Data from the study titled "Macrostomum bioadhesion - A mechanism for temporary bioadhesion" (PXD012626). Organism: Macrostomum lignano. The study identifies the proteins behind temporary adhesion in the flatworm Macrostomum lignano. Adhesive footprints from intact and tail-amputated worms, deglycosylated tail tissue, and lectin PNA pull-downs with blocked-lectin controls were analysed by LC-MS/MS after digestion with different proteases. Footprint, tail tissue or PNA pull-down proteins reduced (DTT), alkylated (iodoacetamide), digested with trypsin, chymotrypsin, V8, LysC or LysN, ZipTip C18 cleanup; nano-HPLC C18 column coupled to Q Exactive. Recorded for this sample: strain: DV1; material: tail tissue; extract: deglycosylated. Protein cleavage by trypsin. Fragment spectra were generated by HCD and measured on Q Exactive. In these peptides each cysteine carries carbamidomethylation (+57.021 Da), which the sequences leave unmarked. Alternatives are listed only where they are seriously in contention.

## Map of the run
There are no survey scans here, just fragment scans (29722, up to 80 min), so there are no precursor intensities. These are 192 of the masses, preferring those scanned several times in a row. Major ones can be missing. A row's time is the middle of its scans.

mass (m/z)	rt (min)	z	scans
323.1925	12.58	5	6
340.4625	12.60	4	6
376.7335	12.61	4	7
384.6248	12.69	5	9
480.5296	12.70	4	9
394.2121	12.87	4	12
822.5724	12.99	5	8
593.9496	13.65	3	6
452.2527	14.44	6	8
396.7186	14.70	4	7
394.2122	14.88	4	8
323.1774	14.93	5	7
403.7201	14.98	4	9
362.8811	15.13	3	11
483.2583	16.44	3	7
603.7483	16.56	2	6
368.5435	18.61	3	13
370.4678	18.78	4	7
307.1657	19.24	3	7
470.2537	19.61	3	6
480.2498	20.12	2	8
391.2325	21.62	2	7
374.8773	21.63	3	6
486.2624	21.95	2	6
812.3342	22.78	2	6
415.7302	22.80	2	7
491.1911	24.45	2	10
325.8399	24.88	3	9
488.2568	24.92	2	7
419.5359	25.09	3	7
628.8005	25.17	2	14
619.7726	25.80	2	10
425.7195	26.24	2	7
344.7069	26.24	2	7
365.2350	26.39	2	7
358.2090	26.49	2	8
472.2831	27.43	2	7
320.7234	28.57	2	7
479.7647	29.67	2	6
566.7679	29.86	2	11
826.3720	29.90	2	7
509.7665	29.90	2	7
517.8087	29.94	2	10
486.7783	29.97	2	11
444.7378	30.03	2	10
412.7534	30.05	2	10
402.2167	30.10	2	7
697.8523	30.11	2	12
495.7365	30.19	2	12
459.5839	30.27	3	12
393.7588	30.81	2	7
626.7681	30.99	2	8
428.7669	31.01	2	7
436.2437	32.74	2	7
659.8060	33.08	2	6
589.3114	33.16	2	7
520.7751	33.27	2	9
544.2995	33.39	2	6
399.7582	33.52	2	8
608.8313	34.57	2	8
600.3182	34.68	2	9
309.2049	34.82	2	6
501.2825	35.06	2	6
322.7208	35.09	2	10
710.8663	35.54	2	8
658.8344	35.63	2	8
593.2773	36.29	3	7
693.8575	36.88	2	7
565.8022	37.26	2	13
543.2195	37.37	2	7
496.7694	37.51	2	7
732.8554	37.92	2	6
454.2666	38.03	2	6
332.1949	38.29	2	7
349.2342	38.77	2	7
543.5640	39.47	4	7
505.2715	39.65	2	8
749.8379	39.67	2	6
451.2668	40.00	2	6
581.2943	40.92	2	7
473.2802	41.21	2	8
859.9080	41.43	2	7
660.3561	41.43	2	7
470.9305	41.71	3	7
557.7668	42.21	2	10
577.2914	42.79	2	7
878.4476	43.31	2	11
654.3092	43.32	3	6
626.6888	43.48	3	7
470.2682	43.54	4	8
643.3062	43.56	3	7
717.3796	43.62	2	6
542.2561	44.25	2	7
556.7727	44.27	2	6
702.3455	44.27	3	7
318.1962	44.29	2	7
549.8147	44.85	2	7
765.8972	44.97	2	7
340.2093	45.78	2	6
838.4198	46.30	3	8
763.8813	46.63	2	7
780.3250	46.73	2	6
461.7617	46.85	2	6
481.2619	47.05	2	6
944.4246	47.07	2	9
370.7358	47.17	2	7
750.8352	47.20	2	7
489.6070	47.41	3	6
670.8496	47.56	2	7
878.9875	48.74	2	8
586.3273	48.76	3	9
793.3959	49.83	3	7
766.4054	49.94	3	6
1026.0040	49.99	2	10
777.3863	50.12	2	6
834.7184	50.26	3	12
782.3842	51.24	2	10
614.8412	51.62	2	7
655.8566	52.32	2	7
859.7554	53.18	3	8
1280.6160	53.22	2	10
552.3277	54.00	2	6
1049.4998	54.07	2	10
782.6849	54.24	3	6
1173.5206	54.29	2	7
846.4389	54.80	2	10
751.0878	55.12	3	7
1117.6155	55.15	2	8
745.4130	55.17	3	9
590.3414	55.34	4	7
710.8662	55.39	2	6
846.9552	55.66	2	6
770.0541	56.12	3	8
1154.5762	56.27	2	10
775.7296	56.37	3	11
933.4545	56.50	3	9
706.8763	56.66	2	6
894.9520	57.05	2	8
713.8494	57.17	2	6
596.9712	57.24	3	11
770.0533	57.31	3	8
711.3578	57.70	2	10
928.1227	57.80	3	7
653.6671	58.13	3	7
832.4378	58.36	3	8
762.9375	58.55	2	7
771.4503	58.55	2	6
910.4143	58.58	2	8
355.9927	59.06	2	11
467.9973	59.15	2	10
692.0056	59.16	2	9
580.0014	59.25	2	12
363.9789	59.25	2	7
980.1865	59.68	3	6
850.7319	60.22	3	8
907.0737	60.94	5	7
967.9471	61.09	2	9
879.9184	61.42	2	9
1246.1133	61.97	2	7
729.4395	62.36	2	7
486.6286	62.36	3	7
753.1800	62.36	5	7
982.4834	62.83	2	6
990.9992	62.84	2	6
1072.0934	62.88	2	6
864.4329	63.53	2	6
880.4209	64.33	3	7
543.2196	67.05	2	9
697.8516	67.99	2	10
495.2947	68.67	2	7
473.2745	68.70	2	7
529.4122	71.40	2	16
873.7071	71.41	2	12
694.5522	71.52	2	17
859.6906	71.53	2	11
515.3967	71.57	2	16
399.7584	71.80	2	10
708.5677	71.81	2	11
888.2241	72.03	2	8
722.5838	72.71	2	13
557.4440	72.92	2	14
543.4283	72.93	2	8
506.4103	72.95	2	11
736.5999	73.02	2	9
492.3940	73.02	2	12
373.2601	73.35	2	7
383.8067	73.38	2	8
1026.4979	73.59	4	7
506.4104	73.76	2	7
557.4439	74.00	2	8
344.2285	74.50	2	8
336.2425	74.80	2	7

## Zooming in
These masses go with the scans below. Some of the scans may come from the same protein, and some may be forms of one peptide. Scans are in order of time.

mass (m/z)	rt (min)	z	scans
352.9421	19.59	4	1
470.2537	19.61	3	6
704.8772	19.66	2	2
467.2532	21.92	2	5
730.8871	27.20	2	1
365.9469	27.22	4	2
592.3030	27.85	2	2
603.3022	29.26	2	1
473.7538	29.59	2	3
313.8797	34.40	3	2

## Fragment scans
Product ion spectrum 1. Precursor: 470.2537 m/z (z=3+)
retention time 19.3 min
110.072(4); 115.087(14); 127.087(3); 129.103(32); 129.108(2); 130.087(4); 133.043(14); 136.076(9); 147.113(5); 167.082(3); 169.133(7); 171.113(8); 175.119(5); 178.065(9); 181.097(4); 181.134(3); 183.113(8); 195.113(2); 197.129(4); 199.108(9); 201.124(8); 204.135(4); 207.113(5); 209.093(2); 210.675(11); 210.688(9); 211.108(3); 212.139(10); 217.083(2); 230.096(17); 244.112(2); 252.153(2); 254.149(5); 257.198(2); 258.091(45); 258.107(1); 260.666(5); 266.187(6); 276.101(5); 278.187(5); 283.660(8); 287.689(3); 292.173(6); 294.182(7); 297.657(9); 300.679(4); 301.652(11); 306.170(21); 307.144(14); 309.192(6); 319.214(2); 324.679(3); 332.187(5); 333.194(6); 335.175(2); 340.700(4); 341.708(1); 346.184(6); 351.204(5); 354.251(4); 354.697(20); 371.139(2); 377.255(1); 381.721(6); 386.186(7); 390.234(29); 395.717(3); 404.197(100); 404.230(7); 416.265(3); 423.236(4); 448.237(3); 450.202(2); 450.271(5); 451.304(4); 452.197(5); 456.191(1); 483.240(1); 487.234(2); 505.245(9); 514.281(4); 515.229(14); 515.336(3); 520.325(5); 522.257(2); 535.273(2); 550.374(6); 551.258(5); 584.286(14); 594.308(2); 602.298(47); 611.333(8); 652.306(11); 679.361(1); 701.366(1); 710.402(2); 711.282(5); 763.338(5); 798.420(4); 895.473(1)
Top candidate: KKPCPPVPTPCK (confidence 99%)
From: VWFA domain-containing protein (A0A1I8JFZ9)
Peak annotations: 129.103 (b2^2+); 130.087 (y1-NH3); 133.043 (imm(C(cam))); 147.113 (y1); 169.133 (internal-PV-CO); 171.113 (internal-PT-CO); 181.097 (internal-PT-H2O); 195.113 (internal-PP); 197.129 (internal-PV); 199.108 (internal-PT); 230.096 (internal-PC-CO); 257.198 (b2); 258.091 (internal-PC); 294.182 (internal-PPV); 297.657 (b5-NH3^2+); 301.652 (y5^2+); 306.170 (b5^2+); 307.144 (y2); 346.184 (b6-NH3^2+); 354.251 (b3); 354.697 (b6^2+); 386.186 (y3-H2O); 395.717 (b7-NH3^2+); 404.197 (y3); 404.230 (b7^2+); 448.237 (y8^2+); 452.197 (internal-PCPP); 456.191 (internal-PTPC); 483.240 (internal-KPCP); 487.234 (y4-H2O); 505.245 (y4); 514.281 (b4); 584.286 (y5-H2O); 594.308 (b5-NH3); 602.298 (y5); 611.333 (b5); 701.366 (y6); 798.420 (y7); 895.473 (y8)

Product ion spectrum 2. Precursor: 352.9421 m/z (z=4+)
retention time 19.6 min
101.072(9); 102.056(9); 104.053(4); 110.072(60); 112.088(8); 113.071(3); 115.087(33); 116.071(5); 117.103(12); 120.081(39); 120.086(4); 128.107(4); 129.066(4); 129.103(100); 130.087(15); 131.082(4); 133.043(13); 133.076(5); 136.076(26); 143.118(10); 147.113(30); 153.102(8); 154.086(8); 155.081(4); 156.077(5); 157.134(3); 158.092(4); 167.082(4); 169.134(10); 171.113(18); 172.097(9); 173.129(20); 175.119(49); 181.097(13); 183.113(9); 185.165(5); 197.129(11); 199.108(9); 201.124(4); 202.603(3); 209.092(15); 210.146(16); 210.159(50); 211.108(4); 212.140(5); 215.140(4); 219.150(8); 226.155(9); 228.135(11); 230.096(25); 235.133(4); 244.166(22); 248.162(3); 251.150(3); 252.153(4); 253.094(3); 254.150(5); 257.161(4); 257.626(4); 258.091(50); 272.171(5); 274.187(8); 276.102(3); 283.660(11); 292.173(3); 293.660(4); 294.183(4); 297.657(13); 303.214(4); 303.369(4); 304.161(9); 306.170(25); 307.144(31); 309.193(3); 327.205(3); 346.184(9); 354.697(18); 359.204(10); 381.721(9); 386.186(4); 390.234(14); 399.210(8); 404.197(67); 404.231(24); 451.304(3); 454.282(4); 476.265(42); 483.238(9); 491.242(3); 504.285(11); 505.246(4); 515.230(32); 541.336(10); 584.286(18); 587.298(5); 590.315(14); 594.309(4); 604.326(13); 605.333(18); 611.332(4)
Same neutral mass as scan 1, in a different charge state and at about the same time. Recurring here: that scan's b5, b5^2+, b6^2+, b7^2+, y1, y2, y3 and y4.
Top candidate: KKPCPPVPTPCK (confidence 99%)
From: VWFA domain-containing protein (A0A1I8JFZ9)
Peak annotations: 129.103 (b2^2+); 130.087 (y1-NH3); 133.043 (imm(C(cam))); 147.113 (y1); 172.097 (b4^3+); 202.603 (y3^2+); 294.183 (internal-PPV); 297.657 (b5-NH3^2+); 306.170 (b5^2+); 307.144 (y2); 346.184 (b6-NH3^2+); 354.697 (b6^2+); 386.186 (y3-H2O); 404.197 (y3); 404.231 (b7^2+); 483.238 (internal-KPCP); 505.246 (y4); 584.286 (y5-H2O); 594.309 (b5-NH3); 611.332 (b5)

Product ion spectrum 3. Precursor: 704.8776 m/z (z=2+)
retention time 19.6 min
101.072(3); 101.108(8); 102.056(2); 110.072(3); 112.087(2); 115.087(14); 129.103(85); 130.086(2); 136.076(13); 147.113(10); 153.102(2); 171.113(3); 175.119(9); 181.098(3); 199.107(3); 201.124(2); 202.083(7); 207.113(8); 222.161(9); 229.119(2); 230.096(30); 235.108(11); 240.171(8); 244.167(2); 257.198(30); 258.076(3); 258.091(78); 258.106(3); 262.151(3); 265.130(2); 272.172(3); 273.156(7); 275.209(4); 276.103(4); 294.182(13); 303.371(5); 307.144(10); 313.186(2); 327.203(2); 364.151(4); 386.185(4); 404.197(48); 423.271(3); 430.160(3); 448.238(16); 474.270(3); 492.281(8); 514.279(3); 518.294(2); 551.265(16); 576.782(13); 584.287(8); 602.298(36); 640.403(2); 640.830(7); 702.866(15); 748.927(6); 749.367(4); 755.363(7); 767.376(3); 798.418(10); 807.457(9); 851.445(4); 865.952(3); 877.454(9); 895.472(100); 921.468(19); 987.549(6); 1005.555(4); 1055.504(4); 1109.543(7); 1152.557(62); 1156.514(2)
The same neutral mass as scan 2, at another charge and at about the same time. Recurring here: that scan's y1, y2 and y3.
Top candidate: KKPCPPVPTPCK (confidence 99%)
From: VWFA domain-containing protein (A0A1I8JFZ9)
Peak annotations: 101.108 (a1); 129.103 (y1-H2O); 130.086 (y1-NH3); 147.113 (y1); 171.113 (internal-PT-CO); 181.098 (internal-PT-H2O); 199.107 (internal-PT); 230.096 (internal-PC-CO); 240.171 (b2-NH3); 257.198 (b2); 258.091 (internal-PC); 294.182 (internal-PPV); 307.144 (y2); 386.185 (y3-H2O); 404.197 (y3); 448.238 (y8^2+); 492.281 (internal-PPVPT); 514.279 (b4); 551.265 (internal-PCPPV); 576.782 (y10^2+); 584.287 (y5-H2O); 602.298 (y5); 640.830 (y11^2+); 798.418 (y7); 807.457 (b7); 877.454 (y8-H2O); 895.472 (y8); 987.549 (b9-H2O); 1005.555 (b9); 1055.504 (y9); 1152.557 (y10)

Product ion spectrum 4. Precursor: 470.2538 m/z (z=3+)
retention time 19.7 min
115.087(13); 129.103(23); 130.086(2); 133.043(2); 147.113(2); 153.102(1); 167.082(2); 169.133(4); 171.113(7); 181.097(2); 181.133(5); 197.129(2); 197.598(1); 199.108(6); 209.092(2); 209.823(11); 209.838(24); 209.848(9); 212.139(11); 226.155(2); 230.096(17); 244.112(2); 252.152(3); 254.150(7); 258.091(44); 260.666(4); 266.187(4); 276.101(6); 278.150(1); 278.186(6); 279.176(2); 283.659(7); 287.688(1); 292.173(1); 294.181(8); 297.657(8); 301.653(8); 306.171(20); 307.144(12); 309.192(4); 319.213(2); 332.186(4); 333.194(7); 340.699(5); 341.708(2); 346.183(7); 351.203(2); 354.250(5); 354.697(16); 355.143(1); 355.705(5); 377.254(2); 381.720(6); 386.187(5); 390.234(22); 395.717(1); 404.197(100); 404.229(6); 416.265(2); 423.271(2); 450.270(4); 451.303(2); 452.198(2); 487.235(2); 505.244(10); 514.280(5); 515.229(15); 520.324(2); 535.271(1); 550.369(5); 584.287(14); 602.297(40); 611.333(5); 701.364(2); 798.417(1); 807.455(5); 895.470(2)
The same neutral mass as scan 2, in a different charge state and at about the same time. Shared peaks include that scan's b5, b5^2+, b6^2+, b7^2+, y1, y2, y3 and y4.
Top candidate: KKPCPPVPTPCK (confidence 99%)
From: VWFA domain-containing protein (A0A1I8JFZ9)
Peak annotations: 129.103 (b2^2+); 130.086 (y1-NH3); 133.043 (imm(C(cam))); 147.113 (y1); 169.133 (internal-PV-CO); 171.113 (internal-PT-CO); 181.097 (internal-PT-H2O); 197.129 (internal-PV); 199.108 (internal-PT); 226.155 (internal-KP); 230.096 (internal-PC-CO); 258.091 (internal-PC); 294.181 (internal-PPV); 297.657 (b5-NH3^2+); 301.653 (y5^2+); 306.171 (b5^2+); 307.144 (y2); 346.183 (b6-NH3^2+); 354.250 (b3); 354.697 (b6^2+); 355.143 (internal-PCP); 386.187 (y3-H2O); 395.717 (b7-NH3^2+); 404.197 (y3); 404.229 (b7^2+); 452.198 (internal-PCPP); 487.235 (y4-H2O); 505.244 (y4); 514.280 (b4); 584.287 (y5-H2O); 602.297 (y5); 611.333 (b5); 701.364 (y6); 798.417 (y7); 807.455 (b7); 895.470 (y8)

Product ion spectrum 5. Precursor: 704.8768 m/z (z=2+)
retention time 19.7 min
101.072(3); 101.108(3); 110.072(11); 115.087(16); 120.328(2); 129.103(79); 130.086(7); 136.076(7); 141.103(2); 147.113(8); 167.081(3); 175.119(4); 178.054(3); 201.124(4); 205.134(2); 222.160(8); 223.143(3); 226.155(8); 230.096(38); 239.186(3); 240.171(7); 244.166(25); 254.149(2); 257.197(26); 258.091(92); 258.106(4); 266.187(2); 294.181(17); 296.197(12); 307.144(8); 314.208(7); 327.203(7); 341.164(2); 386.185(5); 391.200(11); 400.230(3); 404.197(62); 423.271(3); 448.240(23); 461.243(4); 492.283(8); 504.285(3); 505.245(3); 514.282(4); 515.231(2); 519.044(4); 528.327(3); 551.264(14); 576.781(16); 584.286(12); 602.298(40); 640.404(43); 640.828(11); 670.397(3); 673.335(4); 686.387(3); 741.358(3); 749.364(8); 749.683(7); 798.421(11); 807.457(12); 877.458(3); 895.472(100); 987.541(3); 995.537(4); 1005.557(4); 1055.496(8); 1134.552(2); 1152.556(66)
The same neutral mass as scan 1, at another charge and at about the same time. Shared peaks include that scan's y1, y2, y3, y4, y5, y7, y8 and y8^2+.
Top candidate: KKPCPPVPTPCK (confidence 99%)
From: VWFA domain-containing protein (A0A1I8JFZ9)
Peak annotations: 101.108 (a1); 129.103 (y1-H2O); 130.086 (y1-NH3); 147.113 (y1); 226.155 (internal-KP); 230.096 (internal-PC-CO); 239.186 (b2-H2O); 240.171 (b2-NH3); 257.197 (b2); 258.091 (internal-PC); 294.181 (internal-PPV); 307.144 (y2); 386.185 (y3-H2O); 391.200 (y7-NH3^2+); 404.197 (y3); 448.240 (y8^2+); 492.283 (internal-PPVPT); 505.245 (y4); 514.282 (b4); 551.264 (internal-PCPPV); 576.781 (y10^2+); 584.286 (y5-H2O); 602.298 (y5); 640.828 (y11^2+); 798.421 (y7); 807.457 (b7); 877.458 (y8-H2O); 895.472 (y8); 987.541 (b9-H2O); 1005.557 (b9); 1055.496 (y9); 1134.552 (y10-H2O); 1152.556 (y10)

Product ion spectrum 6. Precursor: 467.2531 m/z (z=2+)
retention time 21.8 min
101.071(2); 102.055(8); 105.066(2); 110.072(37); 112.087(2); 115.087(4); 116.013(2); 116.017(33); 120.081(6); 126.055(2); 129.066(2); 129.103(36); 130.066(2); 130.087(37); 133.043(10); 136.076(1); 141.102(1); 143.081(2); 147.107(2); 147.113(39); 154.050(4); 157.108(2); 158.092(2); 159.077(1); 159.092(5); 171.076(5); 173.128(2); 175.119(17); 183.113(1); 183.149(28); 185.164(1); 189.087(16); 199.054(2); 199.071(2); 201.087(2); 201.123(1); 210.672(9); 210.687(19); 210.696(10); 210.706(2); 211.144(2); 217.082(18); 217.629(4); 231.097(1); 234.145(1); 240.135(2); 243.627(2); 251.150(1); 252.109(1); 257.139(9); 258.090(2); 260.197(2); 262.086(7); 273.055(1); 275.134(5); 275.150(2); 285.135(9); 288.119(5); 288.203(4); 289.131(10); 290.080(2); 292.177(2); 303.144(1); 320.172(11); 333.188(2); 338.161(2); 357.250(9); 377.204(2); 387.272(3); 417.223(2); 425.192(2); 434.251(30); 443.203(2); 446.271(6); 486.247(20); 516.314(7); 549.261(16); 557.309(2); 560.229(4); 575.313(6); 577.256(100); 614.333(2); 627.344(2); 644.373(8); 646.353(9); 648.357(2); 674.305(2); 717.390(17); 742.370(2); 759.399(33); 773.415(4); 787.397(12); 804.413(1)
Top candidate: RYPCPIK (confidence 98%)
From: VWFA domain-containing protein (A0A1I8JFZ9)
Peak annotations: 112.087 (imm(R-NH3)); 129.103 (y1-H2O); 130.087 (y1-NH3); 133.043 (imm(C(cam))); 136.076 (imm(Y)); 147.113 (y1); 260.197 (y2); 289.131 (b4^2+); 292.177 (a2); 303.144 (b2-NH3); 320.172 (b2); 357.250 (y3); 417.223 (b3); 549.261 (a4); 560.229 (b4-NH3); 577.256 (b4); 614.333 (y5); 674.305 (b5); 759.399 (a6); 787.397 (b6)

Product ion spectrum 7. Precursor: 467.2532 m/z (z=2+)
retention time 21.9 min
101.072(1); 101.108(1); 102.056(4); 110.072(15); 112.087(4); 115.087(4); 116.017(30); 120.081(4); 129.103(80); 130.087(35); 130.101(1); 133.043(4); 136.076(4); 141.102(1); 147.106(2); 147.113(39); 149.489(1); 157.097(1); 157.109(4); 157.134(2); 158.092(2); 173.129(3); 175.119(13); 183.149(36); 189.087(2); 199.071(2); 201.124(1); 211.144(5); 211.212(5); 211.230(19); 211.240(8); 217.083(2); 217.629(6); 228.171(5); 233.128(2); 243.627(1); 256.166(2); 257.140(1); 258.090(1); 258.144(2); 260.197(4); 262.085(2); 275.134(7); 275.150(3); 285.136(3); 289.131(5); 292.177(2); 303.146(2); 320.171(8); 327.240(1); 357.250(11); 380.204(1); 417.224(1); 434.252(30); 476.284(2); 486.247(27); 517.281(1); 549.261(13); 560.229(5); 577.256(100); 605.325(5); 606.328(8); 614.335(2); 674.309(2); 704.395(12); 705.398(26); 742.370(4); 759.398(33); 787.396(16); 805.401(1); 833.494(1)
The same precursor as scan 6 and at about the same time. Shared peaks include scan 6's b4, b4^2+, b5, b6, y1, y2, y3 and y5.
Top candidate: RYPCPIK (confidence 99%)
From: VWFA domain-containing protein (A0A1I8JFZ9)
Peak annotations: 101.108 (imm(K)); 112.087 (imm(R-NH3)); 129.103 (y1-H2O); 130.087 (y1-NH3); 133.043 (imm(C(cam))); 136.076 (imm(Y)); 147.113 (y1); 260.197 (y2); 289.131 (b4^2+); 292.177 (a2); 303.146 (b2-NH3); 320.171 (b2); 357.250 (y3); 417.224 (b3); 517.281 (y4); 549.261 (a4); 560.229 (b4-NH3); 577.256 (b4); 614.335 (y5); 674.309 (b5); 759.398 (a6); 787.396 (b6)

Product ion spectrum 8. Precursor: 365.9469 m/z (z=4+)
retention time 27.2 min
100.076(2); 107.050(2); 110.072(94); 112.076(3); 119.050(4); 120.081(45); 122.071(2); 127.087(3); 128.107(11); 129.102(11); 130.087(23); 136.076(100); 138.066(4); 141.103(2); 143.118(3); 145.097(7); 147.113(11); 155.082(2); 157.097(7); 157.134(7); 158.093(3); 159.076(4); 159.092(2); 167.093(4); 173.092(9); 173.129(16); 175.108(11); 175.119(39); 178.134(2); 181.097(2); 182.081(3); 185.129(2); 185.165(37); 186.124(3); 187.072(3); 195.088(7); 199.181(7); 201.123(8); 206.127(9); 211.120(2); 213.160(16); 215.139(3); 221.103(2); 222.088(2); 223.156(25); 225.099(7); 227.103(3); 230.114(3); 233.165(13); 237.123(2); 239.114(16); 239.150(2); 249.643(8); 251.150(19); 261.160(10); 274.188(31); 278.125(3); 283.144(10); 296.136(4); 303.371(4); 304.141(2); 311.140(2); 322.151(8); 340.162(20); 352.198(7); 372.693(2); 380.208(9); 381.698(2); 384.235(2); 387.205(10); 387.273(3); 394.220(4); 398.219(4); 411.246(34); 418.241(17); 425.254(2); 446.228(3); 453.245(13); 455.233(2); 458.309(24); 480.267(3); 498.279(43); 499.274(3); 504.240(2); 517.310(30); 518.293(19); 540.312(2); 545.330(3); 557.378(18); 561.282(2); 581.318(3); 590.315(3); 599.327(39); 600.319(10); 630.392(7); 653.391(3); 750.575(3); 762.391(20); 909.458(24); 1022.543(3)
Top candidate: VTTHIFYTSHVR (confidence 99%)
From: VWFA domain-containing protein (A0A1I8JFZ9)
Peak annotations: 110.072 (imm(H)); 120.081 (imm(F)); 136.076 (imm(Y)); 158.093 (y1-NH3); 173.129 (a2); 175.119 (y1); 201.123 (b2); 206.127 (y3^2+); 211.120 (internal-TH-CO); 221.103 (internal-TH-H2O); 223.156 (internal-HI-CO); 225.099 (internal-SH); 233.165 (internal-IF-CO); 239.114 (internal-TH); 249.643 (y4^2+); 251.150 (internal-HI); 261.160 (internal-IF); 274.188 (y2); 283.144 (internal-FY-CO); 311.140 (internal-FY); 322.151 (internal-TTH-H2O); 340.162 (internal-TTH); 352.198 (internal-THI); 372.693 (y6-H2O^2+); 381.698 (y6^2+); 387.205 (y9^3+); 394.220 (y3-NH3); 398.219 (internal-HIF); 411.246 (y3); 446.228 (y7-H2O^2+); 453.245 (internal-TTHI); 455.233 (y7^2+); 480.267 (y4-H2O); 498.279 (y4); 561.282 (internal-HIFY); 581.318 (y5-H2O); 599.327 (y5); 762.391 (y6); 909.458 (y7); 1022.543 (y8)

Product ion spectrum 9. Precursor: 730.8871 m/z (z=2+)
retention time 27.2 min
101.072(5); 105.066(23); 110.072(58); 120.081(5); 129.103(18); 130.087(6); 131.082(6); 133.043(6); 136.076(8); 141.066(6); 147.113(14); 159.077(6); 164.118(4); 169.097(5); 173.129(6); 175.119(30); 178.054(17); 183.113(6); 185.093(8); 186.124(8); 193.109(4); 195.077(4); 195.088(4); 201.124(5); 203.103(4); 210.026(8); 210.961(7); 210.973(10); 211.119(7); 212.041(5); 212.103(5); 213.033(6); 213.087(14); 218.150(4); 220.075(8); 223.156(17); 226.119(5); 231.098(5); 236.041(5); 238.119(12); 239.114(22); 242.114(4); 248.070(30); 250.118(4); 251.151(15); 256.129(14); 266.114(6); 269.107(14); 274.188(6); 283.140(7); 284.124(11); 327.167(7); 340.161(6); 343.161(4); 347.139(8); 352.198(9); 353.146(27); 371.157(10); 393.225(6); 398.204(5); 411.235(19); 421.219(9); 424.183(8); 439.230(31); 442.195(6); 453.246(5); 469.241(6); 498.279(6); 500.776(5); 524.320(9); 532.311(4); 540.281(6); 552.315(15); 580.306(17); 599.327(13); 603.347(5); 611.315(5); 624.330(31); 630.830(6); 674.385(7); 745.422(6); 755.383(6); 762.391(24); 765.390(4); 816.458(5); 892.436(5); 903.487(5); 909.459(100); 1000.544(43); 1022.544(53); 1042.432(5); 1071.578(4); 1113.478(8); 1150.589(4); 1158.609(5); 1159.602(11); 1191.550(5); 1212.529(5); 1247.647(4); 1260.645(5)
The same neutral mass as scan 8, in a different charge state and at about the same time. Shared peaks include scan 8's b2, y1, y2, y4, y5, y6, y7 and y8.
Top candidate: VTTHIFYTSHVR (confidence 99%)
From: VWFA domain-containing protein (A0A1I8JFZ9)
Peak annotations: 110.072 (imm(H)); 120.081 (imm(F)); 136.076 (imm(Y)); 173.129 (a2); 175.119 (y1); 183.113 (b2-H2O); 201.124 (b2); 274.188 (y2); 340.161 (internal-TTH); 352.198 (internal-THI); 411.235 (a4); 421.219 (b4-H2O); 439.230 (b4); 453.246 (internal-TTHI); 498.279 (y4); 524.320 (a5); 552.315 (b5); 580.306 (y9^2+); 599.327 (y5); 630.830 (y10^2+); 762.391 (y6); 892.436 (y7-NH3); 909.459 (y7); 1022.544 (y8); 1159.602 (y9); 1260.645 (y10)

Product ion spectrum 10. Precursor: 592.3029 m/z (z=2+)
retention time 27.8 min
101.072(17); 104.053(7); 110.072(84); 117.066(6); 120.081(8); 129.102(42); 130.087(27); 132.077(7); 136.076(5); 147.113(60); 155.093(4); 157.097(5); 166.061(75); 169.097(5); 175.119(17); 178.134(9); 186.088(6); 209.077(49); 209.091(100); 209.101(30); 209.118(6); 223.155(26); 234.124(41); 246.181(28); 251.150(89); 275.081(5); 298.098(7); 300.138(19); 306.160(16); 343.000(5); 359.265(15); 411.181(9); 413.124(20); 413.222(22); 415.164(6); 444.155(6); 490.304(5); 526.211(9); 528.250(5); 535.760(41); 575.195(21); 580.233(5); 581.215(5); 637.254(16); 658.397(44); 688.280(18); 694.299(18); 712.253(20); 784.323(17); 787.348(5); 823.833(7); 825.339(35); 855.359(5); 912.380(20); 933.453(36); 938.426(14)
Top candidate: IHCDPAMIVK (confidence 99%)
From: VWFA domain-containing protein (A0A1I8JFZ9)
Peak annotations: 104.053 (imm(M)); 110.072 (imm(H)); 129.102 (y1-H2O); 130.087 (y1-NH3); 147.113 (y1); 169.097 (internal-PA); 223.155 (a2); 246.181 (y2); 251.150 (b2); 298.098 (internal-HC); 300.138 (internal-PAM); 359.265 (y3); 411.181 (b3); 413.124 (internal-HCD); 413.222 (internal-PAMI); 415.164 (internal-DPAM); 444.155 (internal-CDPA); 490.304 (y4); 526.211 (b4); 535.760 (y9^2+); 658.397 (y6); 694.299 (b6); 825.339 (b7); 933.453 (y8); 938.426 (b8)

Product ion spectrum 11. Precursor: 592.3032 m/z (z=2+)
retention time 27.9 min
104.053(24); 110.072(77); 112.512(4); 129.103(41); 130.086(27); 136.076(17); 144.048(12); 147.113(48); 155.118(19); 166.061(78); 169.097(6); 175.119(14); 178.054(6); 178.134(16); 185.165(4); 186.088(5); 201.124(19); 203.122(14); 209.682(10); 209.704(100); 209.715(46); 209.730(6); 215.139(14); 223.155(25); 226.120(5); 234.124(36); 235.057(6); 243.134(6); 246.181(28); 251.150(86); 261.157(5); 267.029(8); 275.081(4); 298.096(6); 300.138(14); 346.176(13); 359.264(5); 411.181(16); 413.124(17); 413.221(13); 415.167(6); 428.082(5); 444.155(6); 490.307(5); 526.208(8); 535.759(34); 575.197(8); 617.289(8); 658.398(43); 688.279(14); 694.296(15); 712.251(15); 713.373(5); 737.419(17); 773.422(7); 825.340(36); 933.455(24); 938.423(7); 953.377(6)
The same precursor as scan 10 and at about the same time. Shared peaks include scan 10's b8, y1, y2, y3, y4, y6, y8 and y9^2+.
Top candidate: IHCDPAMIVK (confidence 99%)
From: VWFA domain-containing protein (A0A1I8JFZ9)
Peak annotations: 104.053 (imm(M)); 110.072 (imm(H)); 129.103 (y1-H2O); 130.086 (y1-NH3); 147.113 (y1); 169.097 (internal-PA); 223.155 (a2); 246.181 (y2); 251.150 (b2); 298.096 (internal-HC); 300.138 (internal-PAM); 359.264 (y3); 411.181 (b3); 413.124 (internal-HCD); 413.221 (internal-PAMI); 415.167 (internal-DPAM); 444.155 (internal-CDPA); 490.307 (y4); 526.208 (b4); 535.759 (y9^2+); 658.398 (y6); 694.296 (b6); 773.422 (y7); 825.340 (b7); 933.455 (y8); 938.423 (b8)

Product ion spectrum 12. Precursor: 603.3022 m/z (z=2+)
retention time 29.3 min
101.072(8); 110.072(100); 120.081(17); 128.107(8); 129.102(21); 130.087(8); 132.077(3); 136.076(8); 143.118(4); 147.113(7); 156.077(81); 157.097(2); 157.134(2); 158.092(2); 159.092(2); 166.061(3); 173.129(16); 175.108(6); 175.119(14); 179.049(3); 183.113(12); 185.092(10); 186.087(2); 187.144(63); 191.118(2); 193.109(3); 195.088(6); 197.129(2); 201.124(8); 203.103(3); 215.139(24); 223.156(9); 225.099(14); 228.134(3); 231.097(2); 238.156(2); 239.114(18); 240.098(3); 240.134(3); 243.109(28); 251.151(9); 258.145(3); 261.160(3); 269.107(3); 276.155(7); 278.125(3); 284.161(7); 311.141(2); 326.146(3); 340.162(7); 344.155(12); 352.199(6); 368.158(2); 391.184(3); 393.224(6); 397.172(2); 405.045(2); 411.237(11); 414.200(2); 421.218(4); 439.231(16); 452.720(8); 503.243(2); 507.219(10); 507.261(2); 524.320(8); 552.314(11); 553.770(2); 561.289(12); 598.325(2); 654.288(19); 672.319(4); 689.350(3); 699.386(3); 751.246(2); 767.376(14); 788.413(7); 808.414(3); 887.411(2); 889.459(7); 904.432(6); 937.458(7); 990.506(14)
Relative to scan 8, the neutral mass is about 255.17 Da lighter. Recurring here: that scan's b2. Shifted by that mass: scan 8's y3 to 156.077 (y1 here), y4 to 243.109 (y2 here), y5 to 344.155 (y3 here), y6 to 507.219 (y4 here), y7 to 654.288 (y5 here).
Top candidate: VTTHIFYTSH (confidence 99%)
From: VWFA domain-containing protein (A0A1I8JFZ9)
Peak annotations: 110.072 (imm(H)); 120.081 (imm(F)); 136.076 (imm(Y)); 156.077 (y1); 173.129 (a2); 175.108 (internal-TT-CO); 183.113 (b2-H2O); 185.092 (internal-TT-H2O); 201.124 (b2); 203.103 (internal-TT); 223.156 (internal-HI-CO); 225.099 (y2-H2O); 239.114 (internal-TH); 243.109 (y2); 251.151 (internal-HI); 261.160 (internal-IF); 284.161 (b3-H2O); 311.141 (internal-FY); 326.146 (y3-H2O); 340.162 (internal-TTH); 344.155 (y3); 352.199 (internal-THI); 411.237 (a4); 421.218 (b4-H2O); 439.231 (b4); 452.720 (y7^2+); 503.243 (y8^2+); 507.219 (y4); 524.320 (a5); 552.314 (b5); 553.770 (y9^2+); 654.288 (y5); 699.386 (b6); 767.376 (y6); 904.432 (y7)

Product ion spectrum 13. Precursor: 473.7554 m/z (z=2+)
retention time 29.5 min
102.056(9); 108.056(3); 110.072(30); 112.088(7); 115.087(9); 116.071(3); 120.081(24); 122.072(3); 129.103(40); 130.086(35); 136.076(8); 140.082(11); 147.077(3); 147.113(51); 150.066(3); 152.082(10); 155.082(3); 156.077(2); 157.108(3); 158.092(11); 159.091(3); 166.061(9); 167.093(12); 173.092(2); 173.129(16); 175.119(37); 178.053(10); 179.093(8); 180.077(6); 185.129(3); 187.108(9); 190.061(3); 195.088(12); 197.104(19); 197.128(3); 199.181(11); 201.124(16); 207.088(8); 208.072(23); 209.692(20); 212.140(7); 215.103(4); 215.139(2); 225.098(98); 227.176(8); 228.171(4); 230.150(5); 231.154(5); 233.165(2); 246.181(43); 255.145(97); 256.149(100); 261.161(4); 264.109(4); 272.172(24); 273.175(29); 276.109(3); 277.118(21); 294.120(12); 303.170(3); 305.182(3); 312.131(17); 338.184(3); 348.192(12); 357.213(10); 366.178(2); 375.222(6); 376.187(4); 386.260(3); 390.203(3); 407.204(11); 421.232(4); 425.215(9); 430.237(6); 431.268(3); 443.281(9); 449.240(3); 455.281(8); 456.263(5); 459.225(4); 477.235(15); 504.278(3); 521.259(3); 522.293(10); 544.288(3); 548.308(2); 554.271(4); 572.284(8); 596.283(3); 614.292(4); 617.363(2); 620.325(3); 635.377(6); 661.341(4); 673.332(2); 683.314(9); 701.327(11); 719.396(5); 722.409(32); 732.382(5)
Top candidate: SHSLFEVK (confidence 99%)
From: VWFA domain-containing protein (A0A1I8JFZ9)
Peak annotations: 102.056 (imm(E)); 110.072 (imm(H)); 120.081 (imm(F)); 129.103 (y1-H2O); 130.086 (y1-NH3); 147.113 (y1); 197.104 (a2); 207.088 (b2-H2O); 225.098 (b2); 228.171 (y2-H2O); 246.181 (y2); 294.120 (b3-H2O); 312.131 (b3); 338.184 (internal-HSL); 348.192 (internal-SLF); 357.213 (y3-H2O); 375.222 (y3); 376.187 (internal-FEV); 390.203 (internal-LFE); 407.204 (b4-H2O); 421.232 (y7-H2O^2+); 425.215 (b4); 430.237 (y7^2+); 477.235 (internal-SLFE); 504.278 (y4-H2O); 522.293 (y4); 544.288 (a5); 554.271 (b5-H2O); 572.284 (b5); 617.363 (y5-H2O); 635.377 (y5); 673.332 (a6); 683.314 (b6-H2O); 701.327 (b6); 722.409 (y6)

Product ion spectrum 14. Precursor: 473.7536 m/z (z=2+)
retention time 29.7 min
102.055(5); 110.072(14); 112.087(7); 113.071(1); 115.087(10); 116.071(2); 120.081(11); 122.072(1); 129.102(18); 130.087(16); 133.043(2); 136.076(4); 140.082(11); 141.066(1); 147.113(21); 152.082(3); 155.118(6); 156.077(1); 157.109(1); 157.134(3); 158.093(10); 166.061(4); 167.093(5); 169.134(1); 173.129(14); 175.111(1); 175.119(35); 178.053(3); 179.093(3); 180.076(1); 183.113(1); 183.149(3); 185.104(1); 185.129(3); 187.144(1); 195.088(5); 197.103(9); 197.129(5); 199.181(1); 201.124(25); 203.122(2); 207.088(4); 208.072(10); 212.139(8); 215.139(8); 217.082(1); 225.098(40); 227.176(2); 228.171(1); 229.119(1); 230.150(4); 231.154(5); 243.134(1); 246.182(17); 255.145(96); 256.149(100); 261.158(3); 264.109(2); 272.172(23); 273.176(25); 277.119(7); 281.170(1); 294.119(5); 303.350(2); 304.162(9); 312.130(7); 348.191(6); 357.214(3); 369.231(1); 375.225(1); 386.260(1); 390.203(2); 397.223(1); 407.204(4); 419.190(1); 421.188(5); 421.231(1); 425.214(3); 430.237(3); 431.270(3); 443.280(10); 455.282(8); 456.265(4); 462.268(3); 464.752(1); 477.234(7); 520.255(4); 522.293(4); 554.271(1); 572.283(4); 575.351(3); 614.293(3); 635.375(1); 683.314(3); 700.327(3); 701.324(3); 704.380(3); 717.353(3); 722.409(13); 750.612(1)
The same precursor as scan 13 and at about the same time. Shared peaks include that scan's b6, y1, y2, y3, y4, y5, y6 and y7^2+.
Top candidate: SHSLFEVK (confidence 99%)
From: VWFA domain-containing protein (A0A1I8JFZ9)
Peak annotations: 102.055 (imm(E)); 110.072 (imm(H)); 120.081 (imm(F)); 129.102 (y1-H2O); 130.087 (y1-NH3); 147.113 (y1); 197.103 (a2); 207.088 (b2-H2O); 225.098 (b2); 228.171 (y2-H2O); 246.182 (y2); 294.119 (b3-H2O); 312.130 (b3); 348.191 (internal-SLF); 357.214 (y3-H2O); 375.225 (y3); 390.203 (internal-LFE); 407.204 (b4-H2O); 421.231 (y7-H2O^2+); 425.214 (b4); 430.237 (y7^2+); 464.752 (precursor-H2O^2+); 477.234 (internal-SLFE); 522.293 (y4); 554.271 (b5-H2O); 572.283 (b5); 635.375 (y5); 683.314 (b6-H2O); 701.324 (b6); 722.409 (y6)

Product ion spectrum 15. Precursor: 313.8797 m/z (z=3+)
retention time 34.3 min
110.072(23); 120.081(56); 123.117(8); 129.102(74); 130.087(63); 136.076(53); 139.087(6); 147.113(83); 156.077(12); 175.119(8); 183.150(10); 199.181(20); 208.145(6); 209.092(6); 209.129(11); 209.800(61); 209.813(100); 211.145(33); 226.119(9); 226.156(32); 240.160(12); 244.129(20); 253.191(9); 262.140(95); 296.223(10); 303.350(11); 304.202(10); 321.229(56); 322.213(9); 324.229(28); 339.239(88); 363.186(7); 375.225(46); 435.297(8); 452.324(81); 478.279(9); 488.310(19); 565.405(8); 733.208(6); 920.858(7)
Top candidate: KPLLLLDK (confidence 99%)
From: VWFA domain-containing protein (A0A1I8JFZ9)
Peak annotations: 129.102 (y1-H2O); 130.087 (y1-NH3); 147.113 (y1); 183.150 (internal-PL-CO); 208.145 (b2-H2O); 209.129 (b2-NH3); 211.145 (internal-PL); 226.156 (b2); 244.129 (y2-H2O); 262.140 (y2); 321.229 (b3-H2O); 322.213 (b3-NH3); 324.229 (internal-PLL); 339.239 (b3); 375.225 (y3); 435.297 (b4-NH3); 452.324 (b4); 488.310 (y4); 565.405 (b5)

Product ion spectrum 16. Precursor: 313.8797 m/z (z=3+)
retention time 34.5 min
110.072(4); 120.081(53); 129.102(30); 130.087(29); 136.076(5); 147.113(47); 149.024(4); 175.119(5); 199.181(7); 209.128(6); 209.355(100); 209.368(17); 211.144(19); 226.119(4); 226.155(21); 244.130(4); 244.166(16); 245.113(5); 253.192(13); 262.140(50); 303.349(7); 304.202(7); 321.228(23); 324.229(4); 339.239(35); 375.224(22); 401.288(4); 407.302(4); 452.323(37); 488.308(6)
Same precursor as scan 15 and at about the same time. Recurring here: scan 15's b2, b3, b4, y1, y2, y3 and y4.
Top candidate: KPLLLLDK (confidence 99%)
From: VWFA domain-containing protein (A0A1I8JFZ9)
Peak annotations: 129.102 (y1-H2O); 130.087 (y1-NH3); 147.113 (y1); 209.128 (b2-NH3); 211.144 (internal-PL); 226.155 (b2); 244.130 (y2-H2O); 245.113 (y2-NH3); 262.140 (y2); 321.228 (b3-H2O); 324.229 (internal-PLL); 339.239 (b3); 375.224 (y3); 452.323 (b4); 488.308 (y4)

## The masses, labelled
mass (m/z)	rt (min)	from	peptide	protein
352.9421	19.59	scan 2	KKPCPPVPTPCK	VWFA domain-containing protein (A0A1I8JFZ9)
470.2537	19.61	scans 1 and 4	KKPCPPVPTPCK	VWFA domain-containing protein (A0A1I8JFZ9)
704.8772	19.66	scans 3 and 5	KKPCPPVPTPCK	VWFA domain-containing protein (A0A1I8JFZ9)
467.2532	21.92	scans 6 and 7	RYPCPIK	VWFA domain-containing protein (A0A1I8JFZ9)
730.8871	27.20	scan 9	VTTHIFYTSHVR	VWFA domain-containing protein (A0A1I8JFZ9)
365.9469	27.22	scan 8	VTTHIFYTSHVR	VWFA domain-containing protein (A0A1I8JFZ9)
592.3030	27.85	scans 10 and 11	IHCDPAMIVK	VWFA domain-containing protein (A0A1I8JFZ9)
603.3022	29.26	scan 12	VTTHIFYTSH	VWFA domain-containing protein (A0A1I8JFZ9)
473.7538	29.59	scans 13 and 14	SHSLFEVK	VWFA domain-containing protein (A0A1I8JFZ9)
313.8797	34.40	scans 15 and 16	KPLLLLDK	VWFA domain-containing protein (A0A1I8JFZ9)

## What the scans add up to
- Scans 1, 2, 3, 4, 5, 6, 7, 8, 9, 10, 11, 12, 13, 14, 15 and 16: 7 peptides of VWFA domain-containing protein (A0A1I8JFZ9). These scans cover residues 1356-1363, 1400-1409, 1468-1479, 1547-1553, 1569-1576 and 1605-1616 of its 5061 residues.